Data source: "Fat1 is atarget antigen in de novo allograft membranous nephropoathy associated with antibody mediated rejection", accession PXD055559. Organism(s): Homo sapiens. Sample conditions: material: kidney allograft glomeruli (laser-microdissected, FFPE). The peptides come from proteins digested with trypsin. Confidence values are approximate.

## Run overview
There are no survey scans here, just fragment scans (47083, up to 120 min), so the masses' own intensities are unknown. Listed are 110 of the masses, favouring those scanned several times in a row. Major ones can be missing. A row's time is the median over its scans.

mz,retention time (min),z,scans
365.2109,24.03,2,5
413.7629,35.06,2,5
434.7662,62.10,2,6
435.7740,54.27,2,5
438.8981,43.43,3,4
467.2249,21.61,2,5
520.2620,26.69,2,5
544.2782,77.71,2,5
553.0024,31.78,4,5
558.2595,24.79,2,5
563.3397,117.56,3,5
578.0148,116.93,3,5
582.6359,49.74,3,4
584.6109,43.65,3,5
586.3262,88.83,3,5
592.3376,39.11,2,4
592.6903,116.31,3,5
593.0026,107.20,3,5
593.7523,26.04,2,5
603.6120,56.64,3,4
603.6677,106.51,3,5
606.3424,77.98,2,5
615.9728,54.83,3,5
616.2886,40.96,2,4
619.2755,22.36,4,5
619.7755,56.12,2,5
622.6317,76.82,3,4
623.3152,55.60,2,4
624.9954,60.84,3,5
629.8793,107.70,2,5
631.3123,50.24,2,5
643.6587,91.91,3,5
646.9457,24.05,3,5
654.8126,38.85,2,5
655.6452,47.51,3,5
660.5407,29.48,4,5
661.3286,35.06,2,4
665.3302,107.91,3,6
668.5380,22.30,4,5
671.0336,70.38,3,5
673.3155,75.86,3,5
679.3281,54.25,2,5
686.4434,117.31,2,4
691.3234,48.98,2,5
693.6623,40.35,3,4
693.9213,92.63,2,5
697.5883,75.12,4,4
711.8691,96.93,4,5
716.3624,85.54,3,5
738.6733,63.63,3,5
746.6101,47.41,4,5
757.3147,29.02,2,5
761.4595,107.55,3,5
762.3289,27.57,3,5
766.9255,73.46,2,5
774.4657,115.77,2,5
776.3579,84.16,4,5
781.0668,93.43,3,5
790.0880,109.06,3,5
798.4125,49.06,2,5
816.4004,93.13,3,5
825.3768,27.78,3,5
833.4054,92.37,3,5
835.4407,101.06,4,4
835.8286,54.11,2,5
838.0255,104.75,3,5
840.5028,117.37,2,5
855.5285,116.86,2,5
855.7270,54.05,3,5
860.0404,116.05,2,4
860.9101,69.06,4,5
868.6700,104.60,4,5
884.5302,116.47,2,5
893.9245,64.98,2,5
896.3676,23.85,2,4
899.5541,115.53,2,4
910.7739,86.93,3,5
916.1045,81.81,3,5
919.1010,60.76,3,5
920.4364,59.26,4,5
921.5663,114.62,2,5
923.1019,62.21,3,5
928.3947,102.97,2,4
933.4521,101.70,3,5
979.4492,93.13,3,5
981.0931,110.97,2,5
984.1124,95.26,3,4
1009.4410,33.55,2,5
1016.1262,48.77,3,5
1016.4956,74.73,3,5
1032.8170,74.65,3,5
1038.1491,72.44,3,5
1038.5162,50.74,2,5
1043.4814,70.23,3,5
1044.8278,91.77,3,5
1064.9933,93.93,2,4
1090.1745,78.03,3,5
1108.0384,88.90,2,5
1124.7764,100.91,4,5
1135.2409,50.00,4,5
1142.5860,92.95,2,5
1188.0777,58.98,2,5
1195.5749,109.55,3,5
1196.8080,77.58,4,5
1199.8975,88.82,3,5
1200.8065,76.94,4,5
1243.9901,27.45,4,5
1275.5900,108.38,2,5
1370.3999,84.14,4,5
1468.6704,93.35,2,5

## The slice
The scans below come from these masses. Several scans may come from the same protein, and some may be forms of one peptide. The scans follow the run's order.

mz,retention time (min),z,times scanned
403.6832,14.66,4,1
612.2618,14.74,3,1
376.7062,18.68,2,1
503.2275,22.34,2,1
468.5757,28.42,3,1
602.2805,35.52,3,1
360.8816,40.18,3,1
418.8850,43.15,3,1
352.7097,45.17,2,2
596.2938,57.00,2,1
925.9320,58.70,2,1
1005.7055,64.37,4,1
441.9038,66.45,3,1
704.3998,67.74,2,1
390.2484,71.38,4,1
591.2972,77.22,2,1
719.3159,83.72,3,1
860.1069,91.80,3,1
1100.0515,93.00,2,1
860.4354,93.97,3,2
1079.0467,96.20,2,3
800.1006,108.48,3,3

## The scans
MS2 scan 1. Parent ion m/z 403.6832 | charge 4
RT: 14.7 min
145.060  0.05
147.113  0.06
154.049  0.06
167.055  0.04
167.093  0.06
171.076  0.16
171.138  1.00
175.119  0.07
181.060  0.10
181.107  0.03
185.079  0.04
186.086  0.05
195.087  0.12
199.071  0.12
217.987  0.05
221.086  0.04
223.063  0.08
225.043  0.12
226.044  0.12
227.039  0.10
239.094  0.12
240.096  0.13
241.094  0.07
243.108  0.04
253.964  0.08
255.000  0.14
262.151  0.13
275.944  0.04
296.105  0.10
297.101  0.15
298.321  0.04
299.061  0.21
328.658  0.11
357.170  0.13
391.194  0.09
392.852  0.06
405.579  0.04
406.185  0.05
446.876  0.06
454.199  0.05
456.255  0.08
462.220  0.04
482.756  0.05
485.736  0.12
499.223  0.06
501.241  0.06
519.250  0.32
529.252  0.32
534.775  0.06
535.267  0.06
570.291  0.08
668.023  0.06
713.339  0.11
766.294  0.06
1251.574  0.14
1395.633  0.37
Explained peaks: 175.119 y1 +R | 262.151 y2 +S | 391.194 y3 +E | 519.250 y4 +Q | 328.658 y5++ +H | 713.339 y6 +G | 357.170 y6++ | 485.736 y9++ +SGL | 529.252 y10++ +S | 1251.574 y12 +GH | 446.876 y13+++ +S | 1395.633 y14 +G | 501.241 y4-H2O | 199.071 b2-H2O
Possible identities:
1. ESGSGHSSGLGHQESR (99%)

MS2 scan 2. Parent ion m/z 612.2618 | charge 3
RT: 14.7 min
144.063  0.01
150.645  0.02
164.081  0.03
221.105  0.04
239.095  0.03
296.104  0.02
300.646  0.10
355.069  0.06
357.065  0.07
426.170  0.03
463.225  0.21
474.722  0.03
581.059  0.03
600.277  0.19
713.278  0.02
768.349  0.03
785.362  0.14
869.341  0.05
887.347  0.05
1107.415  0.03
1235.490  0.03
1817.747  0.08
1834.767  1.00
Explained peaks: 463.225 y5 | 600.277 y6 +H | 300.646 y6++ | 785.362 y8 +GQ | 474.722 y9++ +Y | 164.081 b1 +[Delta:H(2)C(2)]-H | 221.105 b2 +G | 713.278 b8 | 887.347 b10 +SS | 1235.490 b13 +YGQ | 869.341 b10-H2O | 1834.767 parent
Possible identities:
1. [Delta:H(2)C(2)]-HGSSSGSSSSYGQHGSGSR (40%)

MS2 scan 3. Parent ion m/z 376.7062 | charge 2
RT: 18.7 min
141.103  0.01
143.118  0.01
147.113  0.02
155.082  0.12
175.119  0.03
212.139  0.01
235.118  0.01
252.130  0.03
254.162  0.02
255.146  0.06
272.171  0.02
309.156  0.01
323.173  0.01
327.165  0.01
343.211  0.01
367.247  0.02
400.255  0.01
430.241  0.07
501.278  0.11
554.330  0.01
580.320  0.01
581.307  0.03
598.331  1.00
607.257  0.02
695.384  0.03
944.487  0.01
Explained peaks: 175.119 y1 +R | 272.171 y2 +P | 343.211 y3 +A | 430.241 y4 +S | 501.278 y5 +A | 598.331 y6 +P | 695.384 y7 +P | 155.082 b2 +GP | 323.173 b4 +PA | 254.162 y2-H2O | 255.146 y2-NH3 | 580.320 y6-H2O | 581.307 y6-NH3 | 327.165 internal-PASA
Possible identities:
1. GPPASAPR (99%)

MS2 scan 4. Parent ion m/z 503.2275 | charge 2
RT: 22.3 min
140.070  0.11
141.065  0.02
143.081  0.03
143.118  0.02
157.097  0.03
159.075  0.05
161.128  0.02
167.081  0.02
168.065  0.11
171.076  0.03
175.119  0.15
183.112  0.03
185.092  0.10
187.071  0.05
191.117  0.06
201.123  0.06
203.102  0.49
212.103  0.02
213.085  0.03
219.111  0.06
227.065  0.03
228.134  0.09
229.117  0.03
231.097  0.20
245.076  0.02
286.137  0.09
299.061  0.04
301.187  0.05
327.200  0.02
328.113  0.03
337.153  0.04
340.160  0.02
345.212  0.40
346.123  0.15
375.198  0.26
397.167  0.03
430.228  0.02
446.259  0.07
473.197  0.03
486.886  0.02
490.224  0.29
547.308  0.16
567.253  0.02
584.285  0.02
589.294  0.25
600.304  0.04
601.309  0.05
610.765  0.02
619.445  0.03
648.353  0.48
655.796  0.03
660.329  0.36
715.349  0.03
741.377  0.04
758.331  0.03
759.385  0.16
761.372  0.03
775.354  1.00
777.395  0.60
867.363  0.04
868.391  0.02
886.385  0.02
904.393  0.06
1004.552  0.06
Explained peaks: 175.119 y1 +R | 375.198 y3 +AE | 490.224 y4 +D | 589.294 y5 +V | 660.329 y6 +A | 775.354 y7 +D | 904.393 y8 +E | 231.097 b2 +TE | 346.123 b3 +D | 473.197 y4-NH3 | 758.331 y7-NH3 | 886.385 y8-H2O | 213.085 b2-H2O | 328.113 b3-H2O | 203.102 a2 | 159.075 internal-DA-CO | 187.071 internal-DA | 227.065 internal-ED-H2O | 245.076 internal-ED | 286.137 internal-DAV
Possible identities:
1. TEDAVDAER (99%)

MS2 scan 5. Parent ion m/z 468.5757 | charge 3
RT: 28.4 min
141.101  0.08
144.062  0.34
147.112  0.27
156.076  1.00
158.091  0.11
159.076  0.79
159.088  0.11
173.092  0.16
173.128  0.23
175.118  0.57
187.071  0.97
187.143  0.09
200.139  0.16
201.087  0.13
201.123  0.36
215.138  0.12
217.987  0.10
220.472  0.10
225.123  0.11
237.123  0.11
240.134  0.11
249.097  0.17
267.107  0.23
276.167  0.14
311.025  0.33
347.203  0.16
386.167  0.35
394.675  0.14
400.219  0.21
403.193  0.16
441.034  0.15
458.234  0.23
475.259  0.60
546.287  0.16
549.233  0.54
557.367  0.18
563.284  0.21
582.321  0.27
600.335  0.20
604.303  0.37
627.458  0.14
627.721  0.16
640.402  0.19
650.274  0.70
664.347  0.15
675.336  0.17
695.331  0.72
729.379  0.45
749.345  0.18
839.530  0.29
Explained peaks: 175.118 y1 +R | 276.167 y2 +T | 347.203 y3 +A | 475.259 y4 +Q | 604.303 y5 +E | 675.336 y6 +A | 400.219 b3 +KQE[Methyl] | 600.335 b5 +LS | 729.379 b6 +E | 158.091 y1-NH3 | 458.234 y4-NH3 | 240.134 b2-NH3 | 582.321 b5-H2O
Possible identities:
1. KQE[Methyl]LSEAEQATR (65%)
2. K[Methyl]QELSEAEQATR (20%)
Localization is not certain.

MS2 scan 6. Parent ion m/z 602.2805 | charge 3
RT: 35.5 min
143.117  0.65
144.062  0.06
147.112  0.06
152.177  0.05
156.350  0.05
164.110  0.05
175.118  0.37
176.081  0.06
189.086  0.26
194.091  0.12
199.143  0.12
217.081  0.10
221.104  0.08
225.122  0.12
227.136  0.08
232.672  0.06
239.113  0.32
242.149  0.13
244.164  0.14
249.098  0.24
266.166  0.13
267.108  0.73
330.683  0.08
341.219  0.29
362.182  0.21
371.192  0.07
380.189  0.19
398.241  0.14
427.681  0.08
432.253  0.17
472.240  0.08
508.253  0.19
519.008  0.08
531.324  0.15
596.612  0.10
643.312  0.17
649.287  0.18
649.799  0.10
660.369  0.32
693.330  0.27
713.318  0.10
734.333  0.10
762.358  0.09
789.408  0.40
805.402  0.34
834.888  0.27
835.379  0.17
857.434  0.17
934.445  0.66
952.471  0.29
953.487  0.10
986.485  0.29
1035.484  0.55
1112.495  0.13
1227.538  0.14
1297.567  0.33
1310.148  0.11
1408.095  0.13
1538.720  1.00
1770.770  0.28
Explained peaks: 175.118 y1 +R | 432.253 y3 +K[Methyl]D | 531.324 y4 +V | 266.166 y4++ | 660.369 y5 +E | 330.683 y5++ | 789.408 y6 +E | 952.471 y7 +Y | 1112.495 y8 +C[Carbamidomethyl] | 1297.567 y10 +AN | 649.287 y10++ | 713.318 y11++ +Q | 1538.720 y12 +L | 267.108 b2 +HE | 380.189 b3 +L | 508.253 b4 +Q | 693.330 b6 +AN | 934.445 y7-H2O | 249.098 b2-H2O | 362.182 b3-H2O | 239.113 a2 | 596.612 parent-NH3+++ | 242.149 internal-LQ | 371.192 internal-ELQ
Possible identities:
1. HELQANC[Carbamidomethyl]YEEVK[Methyl]DR (75%)
2. HELQANC[Carbamidomethyl]YEEVKD[Methyl]R (15%)
Localization is not certain.

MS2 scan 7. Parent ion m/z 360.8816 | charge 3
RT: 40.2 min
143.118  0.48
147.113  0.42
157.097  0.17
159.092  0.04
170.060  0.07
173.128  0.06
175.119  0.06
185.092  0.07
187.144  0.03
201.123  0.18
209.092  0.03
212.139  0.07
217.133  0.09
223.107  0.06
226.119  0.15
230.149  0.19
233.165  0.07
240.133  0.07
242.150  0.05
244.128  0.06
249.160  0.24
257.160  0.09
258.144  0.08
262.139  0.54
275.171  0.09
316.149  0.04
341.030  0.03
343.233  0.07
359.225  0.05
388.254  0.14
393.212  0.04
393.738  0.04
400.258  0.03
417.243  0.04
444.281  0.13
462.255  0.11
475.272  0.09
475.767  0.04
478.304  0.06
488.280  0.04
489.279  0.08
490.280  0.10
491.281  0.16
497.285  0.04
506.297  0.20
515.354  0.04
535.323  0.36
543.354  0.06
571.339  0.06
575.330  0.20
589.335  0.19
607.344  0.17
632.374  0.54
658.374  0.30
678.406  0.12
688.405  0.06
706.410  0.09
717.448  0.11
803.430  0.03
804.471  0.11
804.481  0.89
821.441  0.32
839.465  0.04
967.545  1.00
Explained peaks: 147.113 y1 +K | 462.255 y4 +SEV | 804.481 y7 +KTL | 967.545 y8 +Y | 506.297 b4 | 706.410 b6 +LS | 658.374 y6-H2O | 393.738 y7-H2O++ | 475.272 y8-H2O++ | 475.767 y8-NH3++ | 688.405 b6-H2O | 249.160 a2 | 478.304 a4 | 316.149 internal-SEV | 343.233 internal-KTL | 393.212 internal-YKT
Possible identities:
1. LYKTLSEVK (98%)

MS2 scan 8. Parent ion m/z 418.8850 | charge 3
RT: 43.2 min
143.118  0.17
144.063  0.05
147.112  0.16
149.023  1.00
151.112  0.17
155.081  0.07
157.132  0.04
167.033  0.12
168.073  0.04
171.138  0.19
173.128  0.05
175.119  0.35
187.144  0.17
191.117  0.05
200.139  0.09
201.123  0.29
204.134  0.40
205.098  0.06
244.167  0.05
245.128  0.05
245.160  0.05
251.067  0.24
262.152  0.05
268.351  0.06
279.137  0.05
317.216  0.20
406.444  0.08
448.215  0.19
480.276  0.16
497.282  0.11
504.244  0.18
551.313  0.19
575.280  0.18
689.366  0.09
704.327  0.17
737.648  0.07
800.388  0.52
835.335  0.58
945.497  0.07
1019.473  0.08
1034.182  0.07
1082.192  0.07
Explained peaks: 147.112 y1 +K | 204.134 y2 +G | 317.216 y3 +L | 480.276 y4 +Y | 551.313 y5 +A | 504.244 b4 | 575.280 b5 +A | 704.327 b6 +E | 279.137 b5-H2O++
Possible identities:
1. MK[Methyl]ETAEAYLGK (70%)
2. MKE[Methyl]TAEAYLGK (15%)
Localization is not certain.

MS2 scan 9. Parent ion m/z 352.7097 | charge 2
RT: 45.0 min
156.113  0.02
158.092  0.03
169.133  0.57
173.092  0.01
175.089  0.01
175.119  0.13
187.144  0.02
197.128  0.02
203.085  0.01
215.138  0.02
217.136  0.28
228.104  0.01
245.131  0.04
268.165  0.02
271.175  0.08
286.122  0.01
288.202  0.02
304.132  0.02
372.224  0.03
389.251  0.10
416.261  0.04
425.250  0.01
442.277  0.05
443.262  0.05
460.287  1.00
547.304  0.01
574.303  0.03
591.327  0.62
Explained peaks: 460.287 y5 | 591.327 y6 +M | 245.131 b2 +LM | 443.262 y5-NH3 | 574.303 y6-NH3 | 217.136 a2
Possible identities:
1. LMGAGKK (75%)

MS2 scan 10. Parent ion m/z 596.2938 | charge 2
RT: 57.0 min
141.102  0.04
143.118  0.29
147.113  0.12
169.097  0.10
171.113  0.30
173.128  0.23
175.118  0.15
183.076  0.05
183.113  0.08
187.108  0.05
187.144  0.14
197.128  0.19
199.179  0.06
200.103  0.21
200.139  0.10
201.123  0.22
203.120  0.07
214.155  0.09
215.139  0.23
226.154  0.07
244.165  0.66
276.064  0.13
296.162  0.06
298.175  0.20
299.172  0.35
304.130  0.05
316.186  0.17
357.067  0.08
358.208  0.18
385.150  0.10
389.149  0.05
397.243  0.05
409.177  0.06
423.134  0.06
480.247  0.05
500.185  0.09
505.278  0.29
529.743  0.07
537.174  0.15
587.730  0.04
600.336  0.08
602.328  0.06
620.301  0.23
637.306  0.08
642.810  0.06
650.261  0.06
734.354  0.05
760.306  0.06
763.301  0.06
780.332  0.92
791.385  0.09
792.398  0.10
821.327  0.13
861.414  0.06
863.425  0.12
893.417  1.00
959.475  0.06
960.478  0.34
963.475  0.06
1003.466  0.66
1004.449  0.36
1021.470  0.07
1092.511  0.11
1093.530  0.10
Explained peaks: 147.113 y1 +K | 244.165 y2 +P | 358.208 y3 +N | 505.278 y4 +F | 620.301 y5 +D | 780.332 y6 +C[Carbamidomethyl] | 893.417 y7 +L | 1021.470 y8 +Q | 1092.511 y9 +A | 171.113 b2 +VA | 299.172 b3 +Q | 226.154 y2-H2O | 763.301 y6-NH3 | 1003.466 y8-H2O | 1004.449 y8-NH3 | 143.118 a2 | 200.103 internal-AQ | 276.064 internal-C[Carbamidomethyl]D | 389.149 internal-LC[Carbamidomethyl]D | 423.134 internal-C[Carbamidomethyl]DF | 537.174 internal-C[Carbamidomethyl]DFN
Possible identities:
1. VAQLC[Carbamidomethyl]DFNPK (99%)

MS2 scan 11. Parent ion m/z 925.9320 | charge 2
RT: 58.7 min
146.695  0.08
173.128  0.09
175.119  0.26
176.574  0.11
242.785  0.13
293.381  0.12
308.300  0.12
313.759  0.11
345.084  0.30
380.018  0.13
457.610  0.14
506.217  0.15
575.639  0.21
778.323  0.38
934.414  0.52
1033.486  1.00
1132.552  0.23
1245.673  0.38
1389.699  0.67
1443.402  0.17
Explained peaks: 175.119 y1 +R | 506.217 y4 +SED | 778.323 y7 +SGQ | 934.414 y8 +K[Formyl] | 1033.486 y9 +V | 1132.552 y10 +V | 1389.699 y13 +GSL | 345.084 b3-H2O
Possible identities:
1. DSC[Carbamidomethyl]VGSLVVK[Formyl]SGQSEDR (40%)

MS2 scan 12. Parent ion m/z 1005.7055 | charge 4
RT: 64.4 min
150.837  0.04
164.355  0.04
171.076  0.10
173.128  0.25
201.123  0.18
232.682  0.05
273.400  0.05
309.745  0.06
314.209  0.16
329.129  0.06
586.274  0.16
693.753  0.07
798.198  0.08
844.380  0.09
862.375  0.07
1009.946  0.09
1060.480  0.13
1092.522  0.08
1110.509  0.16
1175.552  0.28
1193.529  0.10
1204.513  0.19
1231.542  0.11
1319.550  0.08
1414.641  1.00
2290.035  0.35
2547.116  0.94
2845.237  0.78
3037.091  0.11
Explained peaks: 586.274 y5 | 1204.513 y11 | 1414.641 y13 +PI | 2290.035 y21 | 2547.116 y23 +PC[Carbamidomethyl] | 2845.237 y26 +PSN | 201.123 b2 +SL | 314.209 b3 +L | 1175.552 b10 | 173.128 a2 | 329.129 internal-PC[Carbamidomethyl]A
Possible identities:
1. SLLESEDC[Carbamidomethyl]KLPSNPC[Carbamidomethyl]ATTNAC[Carbamidomethyl]EKPIGSC[Carbamidomethyl]VTNPC[Carbamidomethyl]GPR (90%)

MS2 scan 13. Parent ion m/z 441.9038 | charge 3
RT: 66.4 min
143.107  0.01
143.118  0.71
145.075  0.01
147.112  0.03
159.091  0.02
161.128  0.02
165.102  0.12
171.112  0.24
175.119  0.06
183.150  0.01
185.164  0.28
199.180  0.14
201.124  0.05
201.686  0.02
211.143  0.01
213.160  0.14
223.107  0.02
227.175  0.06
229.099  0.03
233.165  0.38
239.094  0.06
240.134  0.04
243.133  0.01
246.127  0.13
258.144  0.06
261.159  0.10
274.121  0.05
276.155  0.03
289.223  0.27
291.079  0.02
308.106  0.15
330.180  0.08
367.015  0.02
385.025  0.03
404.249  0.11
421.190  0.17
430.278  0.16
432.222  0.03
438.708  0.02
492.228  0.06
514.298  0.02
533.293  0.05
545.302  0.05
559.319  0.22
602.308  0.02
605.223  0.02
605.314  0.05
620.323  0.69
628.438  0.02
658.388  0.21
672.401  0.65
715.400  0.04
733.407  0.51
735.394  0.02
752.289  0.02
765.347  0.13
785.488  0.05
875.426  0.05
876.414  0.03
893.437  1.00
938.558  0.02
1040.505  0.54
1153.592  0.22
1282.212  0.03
Explained peaks: 147.112 y1 +K | 289.223 y2 +K[Methyl] | 404.249 y3 +D | 533.293 y4 +E | 620.323 y5 +S | 733.407 y6 +L | 893.437 y7 +C[Carbamidomethyl] | 1040.505 y8 +F | 1153.592 y9 +L | 171.112 b2 +AV | 258.144 y4-H2O++ | 602.308 y5-H2O | 715.400 y6-H2O | 875.426 y7-H2O | 876.414 y7-NH3 | 438.708 y7-NH3++ | 143.118 a2 | 185.164 internal-VL-CO | 201.124 internal-LS | 213.160 internal-VL | 233.165 internal-LF-CO | 246.127 internal-C[Carbamidomethyl]L-CO | 261.159 internal-LF | 274.121 internal-C[Carbamidomethyl]L | 308.106 internal-FC[Carbamidomethyl] | 421.190 internal-LFC[Carbamidomethyl]
Possible identities:
1. AVLFC[Carbamidomethyl]LSEDK[Methyl]K (50%)
2. AVLFC[Carbamidomethyl]LSEDKK[Methyl] (40%)
Localization is not certain.

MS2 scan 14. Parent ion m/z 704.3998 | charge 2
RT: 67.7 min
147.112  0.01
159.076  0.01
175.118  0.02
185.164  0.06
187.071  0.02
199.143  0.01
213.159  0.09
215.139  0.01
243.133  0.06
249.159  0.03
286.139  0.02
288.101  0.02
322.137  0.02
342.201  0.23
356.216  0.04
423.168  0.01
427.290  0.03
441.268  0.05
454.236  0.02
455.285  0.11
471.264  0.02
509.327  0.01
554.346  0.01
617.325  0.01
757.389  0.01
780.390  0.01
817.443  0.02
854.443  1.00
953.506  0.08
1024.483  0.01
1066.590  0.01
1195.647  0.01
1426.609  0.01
Explained peaks: 175.118 y1 +R | 471.264 y5 | 757.389 y8 +SAQ | 854.443 y9 +P | 953.506 y10 +V | 1066.590 y11 +L | 1195.647 y12 +E | 213.159 b2 +VL | 342.201 b3 +E | 455.285 b4 +L | 554.346 b5 +V | 454.236 y5-NH3 | 185.164 a2 | 427.290 a4 | 159.076 internal-SA | 215.139 internal-LE-CO | 243.133 internal-LE | 356.216 internal-LEL
Possible identities:
1. VLELVPSAQPGAAR (99%)

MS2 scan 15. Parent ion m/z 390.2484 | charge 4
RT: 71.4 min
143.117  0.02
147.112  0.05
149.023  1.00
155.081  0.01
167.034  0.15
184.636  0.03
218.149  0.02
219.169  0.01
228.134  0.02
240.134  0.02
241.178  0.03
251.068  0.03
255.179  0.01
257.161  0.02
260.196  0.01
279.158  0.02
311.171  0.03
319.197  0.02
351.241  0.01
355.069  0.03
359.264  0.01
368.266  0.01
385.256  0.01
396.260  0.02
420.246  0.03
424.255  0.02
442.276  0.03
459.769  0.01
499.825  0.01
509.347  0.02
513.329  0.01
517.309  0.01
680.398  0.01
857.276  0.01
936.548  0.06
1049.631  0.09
Explained peaks: 147.112 y1 +K | 218.149 y2 +A | 319.197 y3 +T | 420.246 y4 +T | 680.398 y6 +FL | 936.548 y8 +NK[Methyl] | 1049.631 y9 +L | 396.260 b4 | 509.347 b5 +L | 255.179 b5++ | 513.329 b9++ | 459.769 y8-H2O++ | 368.266 a4
Possible identities:
1. LKGPLLNK[Methyl]FLTTAK (85%)

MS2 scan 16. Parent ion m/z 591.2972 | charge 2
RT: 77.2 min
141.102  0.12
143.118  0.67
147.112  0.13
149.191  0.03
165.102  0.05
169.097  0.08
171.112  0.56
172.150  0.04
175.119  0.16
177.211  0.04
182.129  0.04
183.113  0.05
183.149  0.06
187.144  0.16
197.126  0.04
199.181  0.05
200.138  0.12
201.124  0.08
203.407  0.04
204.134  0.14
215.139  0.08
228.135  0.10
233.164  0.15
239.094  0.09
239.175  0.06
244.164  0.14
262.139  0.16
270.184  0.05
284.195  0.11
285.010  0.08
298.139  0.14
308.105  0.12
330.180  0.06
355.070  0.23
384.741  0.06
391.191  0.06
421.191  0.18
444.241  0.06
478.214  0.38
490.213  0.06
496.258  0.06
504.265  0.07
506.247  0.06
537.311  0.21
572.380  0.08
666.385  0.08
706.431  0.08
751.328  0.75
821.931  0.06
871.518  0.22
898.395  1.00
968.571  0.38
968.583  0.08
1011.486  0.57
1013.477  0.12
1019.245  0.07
Explained peaks: 147.112 y1 +K | 262.139 y2 +D | 478.214 y4 +SE | 751.328 y6 +C[Carbamidomethyl]L | 898.395 y7 +F | 1011.486 y8 +L | 506.247 y8++ | 171.112 b2 +AV | 284.195 b3 +L | 143.118 a2 | 183.113 internal-LS-H2O | 201.124 internal-LS | 308.105 internal-FC[Carbamidomethyl] | 421.191 internal-LFC[Carbamidomethyl]
Possible identities:
1. AVLFC[Carbamidomethyl]LSEDK (99%)

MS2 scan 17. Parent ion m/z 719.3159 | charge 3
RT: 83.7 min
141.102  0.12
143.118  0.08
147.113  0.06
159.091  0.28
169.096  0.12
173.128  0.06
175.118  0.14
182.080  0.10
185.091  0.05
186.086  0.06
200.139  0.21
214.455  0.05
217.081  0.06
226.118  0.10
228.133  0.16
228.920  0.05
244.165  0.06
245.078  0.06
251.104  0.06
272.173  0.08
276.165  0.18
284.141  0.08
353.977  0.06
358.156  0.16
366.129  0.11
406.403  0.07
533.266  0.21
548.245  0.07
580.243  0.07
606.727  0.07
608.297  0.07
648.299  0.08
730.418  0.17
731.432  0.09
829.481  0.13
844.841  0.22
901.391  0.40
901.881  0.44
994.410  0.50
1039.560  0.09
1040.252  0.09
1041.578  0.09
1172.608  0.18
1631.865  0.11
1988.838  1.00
Explained peaks: 175.118 y1 +R | 276.165 y2 +T | 533.266 y4 +QE | 648.299 y5 +D | 844.841 y13++ | 901.391 y14++ +I | 169.096 b2 +AP | 141.102 a2 | 548.245 internal-PWIE[Cation:Na] | 159.091 imm. W
Possible identities:
1. APWIEQEGPEYWDQETR and a sodium ion in place of a proton (+21.982 Da), position not fixed by the fragments (40%)

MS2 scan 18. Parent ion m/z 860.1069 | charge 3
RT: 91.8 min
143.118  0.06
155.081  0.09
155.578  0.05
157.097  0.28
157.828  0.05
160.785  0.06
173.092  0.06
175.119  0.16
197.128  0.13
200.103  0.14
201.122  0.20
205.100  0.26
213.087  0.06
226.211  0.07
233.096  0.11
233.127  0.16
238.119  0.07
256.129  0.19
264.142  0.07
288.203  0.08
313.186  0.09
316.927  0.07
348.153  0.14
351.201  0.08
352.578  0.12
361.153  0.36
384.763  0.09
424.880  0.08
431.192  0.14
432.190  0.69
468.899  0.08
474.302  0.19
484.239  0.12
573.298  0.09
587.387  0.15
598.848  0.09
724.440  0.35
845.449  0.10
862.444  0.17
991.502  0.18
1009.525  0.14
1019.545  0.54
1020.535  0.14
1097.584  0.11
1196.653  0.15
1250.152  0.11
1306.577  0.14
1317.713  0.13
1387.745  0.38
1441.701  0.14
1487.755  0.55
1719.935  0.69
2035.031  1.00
Explained peaks: 175.119 y1 +R | 288.203 y2 +L | 474.302 y4 +SV | 587.387 y5 +L | 724.440 y6 +H | 233.096 b2 +TM | 361.153 b3 +Q | 432.190 b4 +A | 205.100 a2 | 313.186 internal-QAL | 348.153 internal-PYS
Possible identities:
1. TMQALPYSTVGNSNNYLHLSVLR (90%)

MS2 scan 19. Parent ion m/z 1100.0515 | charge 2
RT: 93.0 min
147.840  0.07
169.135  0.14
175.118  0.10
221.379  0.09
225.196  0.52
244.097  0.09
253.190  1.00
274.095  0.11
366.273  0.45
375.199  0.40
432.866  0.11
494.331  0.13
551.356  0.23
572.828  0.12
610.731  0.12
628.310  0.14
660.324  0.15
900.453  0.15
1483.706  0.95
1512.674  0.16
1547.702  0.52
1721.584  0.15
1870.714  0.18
Explained peaks: 175.118 y1 +R | 375.199 y3 +AE | 660.324 y6 +AVD | 1547.702 y14 | 253.190 b2 +[Delta:H(2)C(2)]-IL | 366.273 b3 +L | 494.331 b4 +Q | 551.356 b5 +G | 1483.706 y14-CH4SO | 225.196 a2
Possible identities:
1. [Delta:H(2)C(2)]-ILLQGTPVAQM[Oxidation]TEDAVDAER (35%)

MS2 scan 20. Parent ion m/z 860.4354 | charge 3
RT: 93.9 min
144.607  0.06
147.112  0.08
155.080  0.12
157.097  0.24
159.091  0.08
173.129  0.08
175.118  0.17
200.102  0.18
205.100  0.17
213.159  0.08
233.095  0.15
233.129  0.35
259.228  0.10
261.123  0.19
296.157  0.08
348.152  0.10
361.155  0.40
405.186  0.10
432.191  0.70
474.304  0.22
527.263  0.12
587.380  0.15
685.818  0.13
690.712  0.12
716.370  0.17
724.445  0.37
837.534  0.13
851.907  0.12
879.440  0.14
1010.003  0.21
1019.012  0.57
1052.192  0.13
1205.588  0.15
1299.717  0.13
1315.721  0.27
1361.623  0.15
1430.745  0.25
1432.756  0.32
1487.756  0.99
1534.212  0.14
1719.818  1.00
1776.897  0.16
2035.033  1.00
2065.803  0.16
Relative to scan 18, the neutral mass is about 0.99 Da heavier. Recurring here: that scan's b2, b3, b4, y1, y4, y5 and y6.
Explained peaks: 175.118 y1 +R | 144.607 y2++ +L | 474.304 y4 +SV | 587.380 y5 +L | 724.445 y6 +H | 837.534 y7 +L | 1315.721 y11 | 1430.745 y12 +N[Deamidated] | 1487.756 y13 +G | 2035.033 y18 | 233.095 b2 +TM | 361.155 b3 +Q | 432.191 b4 +A | 879.440 y16-NH3++ | 527.263 b5-H2O | 205.100 a2 | 157.097 internal-VG | 200.102 internal-QA | 213.159 internal-VL | 233.129 internal-PY-CO | 261.123 internal-PY
Possible identities:
1. TMQALPYSTVGN[Deamidated]SNNYLHLSVLR (85%)
2. TMQALPYSTVGNSN[Deamidated]NYLHLSVLR (5%)
3. TMQALPYSTVGNSNN[Deamidated]YLHLSVLR (5%)
Localization is not certain.

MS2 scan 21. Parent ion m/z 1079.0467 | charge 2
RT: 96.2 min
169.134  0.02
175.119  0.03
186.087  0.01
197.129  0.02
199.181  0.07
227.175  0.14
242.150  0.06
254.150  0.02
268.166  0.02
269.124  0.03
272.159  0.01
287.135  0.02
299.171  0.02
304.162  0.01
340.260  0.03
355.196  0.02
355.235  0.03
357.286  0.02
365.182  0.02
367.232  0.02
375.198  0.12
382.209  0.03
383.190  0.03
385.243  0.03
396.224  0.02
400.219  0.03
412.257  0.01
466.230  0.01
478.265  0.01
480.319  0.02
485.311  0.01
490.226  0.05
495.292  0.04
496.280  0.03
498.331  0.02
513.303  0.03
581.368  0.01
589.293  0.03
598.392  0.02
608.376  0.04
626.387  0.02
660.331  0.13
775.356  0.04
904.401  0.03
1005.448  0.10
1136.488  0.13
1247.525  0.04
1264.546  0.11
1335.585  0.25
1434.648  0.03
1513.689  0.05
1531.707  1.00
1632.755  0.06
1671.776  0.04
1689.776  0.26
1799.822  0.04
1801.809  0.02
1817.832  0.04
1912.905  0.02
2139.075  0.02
Against scan 4, the neutral mass is about 1151.64 Da heavier. Shared peaks include that scan's y1, y3, y4, y5, y6, y7 and y8.
Explained peaks: 175.119 y1 +R | 304.162 y2 +E | 375.198 y3 +A | 490.226 y4 +D | 589.293 y5 +V | 660.331 y6 +A | 775.356 y7 +D | 904.401 y8 +E | 1005.448 y9 +T | 1136.488 y10 +M | 1264.546 y11 +Q | 1335.585 y12 +A | 1434.648 y13 +V | 1531.707 y14 +P | 1632.755 y15 +T | 1689.776 y16 +G | 1817.832 y17 +Q | 227.175 b2 +IL | 340.260 b3 +L | 626.387 b6 +QGT | 287.135 y2-NH3 | 1247.525 y11-NH3 | 1513.689 y14-H2O | 1671.776 y16-H2O | 1799.822 y17-H2O | 1912.905 y18-H2O | 608.376 b6-H2O | 199.181 a2 | 598.392 a6 | 169.134 internal-PV-CO | 186.087 internal-QG | 197.129 internal-PV | 242.150 internal-LQ | 268.166 internal-PVA | 299.171 internal-LQG | 355.196 internal-GTPV | 355.235 internal-LLQ | 396.224 internal-PVAQ | 400.219 internal-LQGT | 412.257 internal-LLQG
Possible identities:
1. ILLQGTPVAQMTEDAVDAER (99%)

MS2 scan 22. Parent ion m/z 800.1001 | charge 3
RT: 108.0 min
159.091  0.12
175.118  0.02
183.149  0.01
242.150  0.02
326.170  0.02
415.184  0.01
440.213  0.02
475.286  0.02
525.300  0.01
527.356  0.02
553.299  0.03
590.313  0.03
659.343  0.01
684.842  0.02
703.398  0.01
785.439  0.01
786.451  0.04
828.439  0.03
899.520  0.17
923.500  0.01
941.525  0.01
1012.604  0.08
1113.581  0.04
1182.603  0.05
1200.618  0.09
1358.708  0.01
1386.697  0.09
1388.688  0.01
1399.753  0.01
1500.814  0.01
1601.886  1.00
Explained peaks: 475.286 y4 | 590.313 y5 +D | 703.398 y6 +L | 899.520 y8 +VP | 1012.604 y9 +I | 527.356 b5 | 828.439 b8 +N[Deamidated]GE | 941.525 b9 +L | 1113.581 b11 +GD | 1200.618 b12 +S | 1386.697 b13 +W | 1182.603 b12-H2O | 684.842 b13-H2O++ | 326.170 internal-PLD | 415.184 internal-LN[Deamidated]GE | 440.213 internal-PLDN | 553.299 internal-PLDNL | 159.091 imm. W
Possible identities:
1. KVVSLN[Deamidated]GELGDSWIVPLDNLTK (85%)

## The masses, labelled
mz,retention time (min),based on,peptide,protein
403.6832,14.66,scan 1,ESGSGHSSGLGHQESR,"HRNR, a contaminant"
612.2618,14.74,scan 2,[Delta:H(2)C(2)]-HGSSSGSSSSYGQHGSGSR (only a guess),"HRNR, a contaminant, if the peptide is right"
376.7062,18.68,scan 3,GPPASAPR,VWA1
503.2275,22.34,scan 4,TEDAVDAER,C3
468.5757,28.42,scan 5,KQE[Methyl]LSEAEQATR (site uncertain),C3
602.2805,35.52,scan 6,HELQANC[Carbamidomethyl]YEEVK[Methyl]DR (site uncertain),CFL1
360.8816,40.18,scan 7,LYKTLSEVK,UTRN
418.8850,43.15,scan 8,MK[Methyl]ETAEAYLGK (site uncertain),HSPA5
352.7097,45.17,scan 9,LMGAGKK (uncertain),"SMAP, if the peptide is right"
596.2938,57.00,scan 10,VAQLC[Carbamidomethyl]DFNPK,CLTB
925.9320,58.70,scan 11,DSC[Carbamidomethyl]VGSLVVK[Formyl]SGQSEDR (only a guess),"C3, if the peptide is right"
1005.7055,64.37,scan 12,SLLESEDC[Carbamidomethyl]KLPSNPC[Carbamidomethyl]ATTNAC[Carbamidomethyl]EKPIGSC[Carbamidomethyl]VTNPC[Carbamidomethyl]GPR,"KRT33B (or a close relative), a contaminant"
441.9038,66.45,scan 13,AVLFC[Carbamidomethyl]LSEDK[Methyl]K (site uncertain),CFL1
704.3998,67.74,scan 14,VLELVPSAQPGAAR,VWA1
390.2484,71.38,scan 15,LKGPLLNK[Methyl]FLTTAK,C3
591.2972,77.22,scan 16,AVLFC[Carbamidomethyl]LSEDK,CFL1
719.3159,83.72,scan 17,"APWIEQEGPEYWDQETR and a sodium ion in place of a proton (+21.982 Da), position not fixed by the fragments (only a guess)","HLA-A, if the peptide is right"
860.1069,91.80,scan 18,TMQALPYSTVGNSNNYLHLSVLR,C3
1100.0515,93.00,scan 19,[Delta:H(2)C(2)]-ILLQGTPVAQM[Oxidation]TEDAVDAER (only a guess),"C3, if the peptide is right"
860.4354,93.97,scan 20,TMQALPYSTVGN[Deamidated]SNNYLHLSVLR (site uncertain),C3
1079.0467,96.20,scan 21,ILLQGTPVAQMTEDAVDAER,C3
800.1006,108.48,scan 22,KVVSLN[Deamidated]GELGDSWIVPLDNLTK,PODXL

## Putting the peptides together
- Scans 3 and 14: 2 peptides of von Willebrand factor A domain-containing protein 1 (VWA1, Q6PCB0). These scans cover residues 25-32 and 244-257 of its 445 residues.
- Scans 4, 5, 15, 18, 20 and 21: 5 peptides of Complement C3 (C3, P01024). These scans cover residues 428-462, 980-999 and 1202-1215 of its 1663 residues. Scans 11 and 19 may belong here too.
- Scans 6, 13 and 16: 3 peptides of Cofilin-1 (CFL1, P23528). These scans cover residues 35-45 and 133-146 of its 166 residues.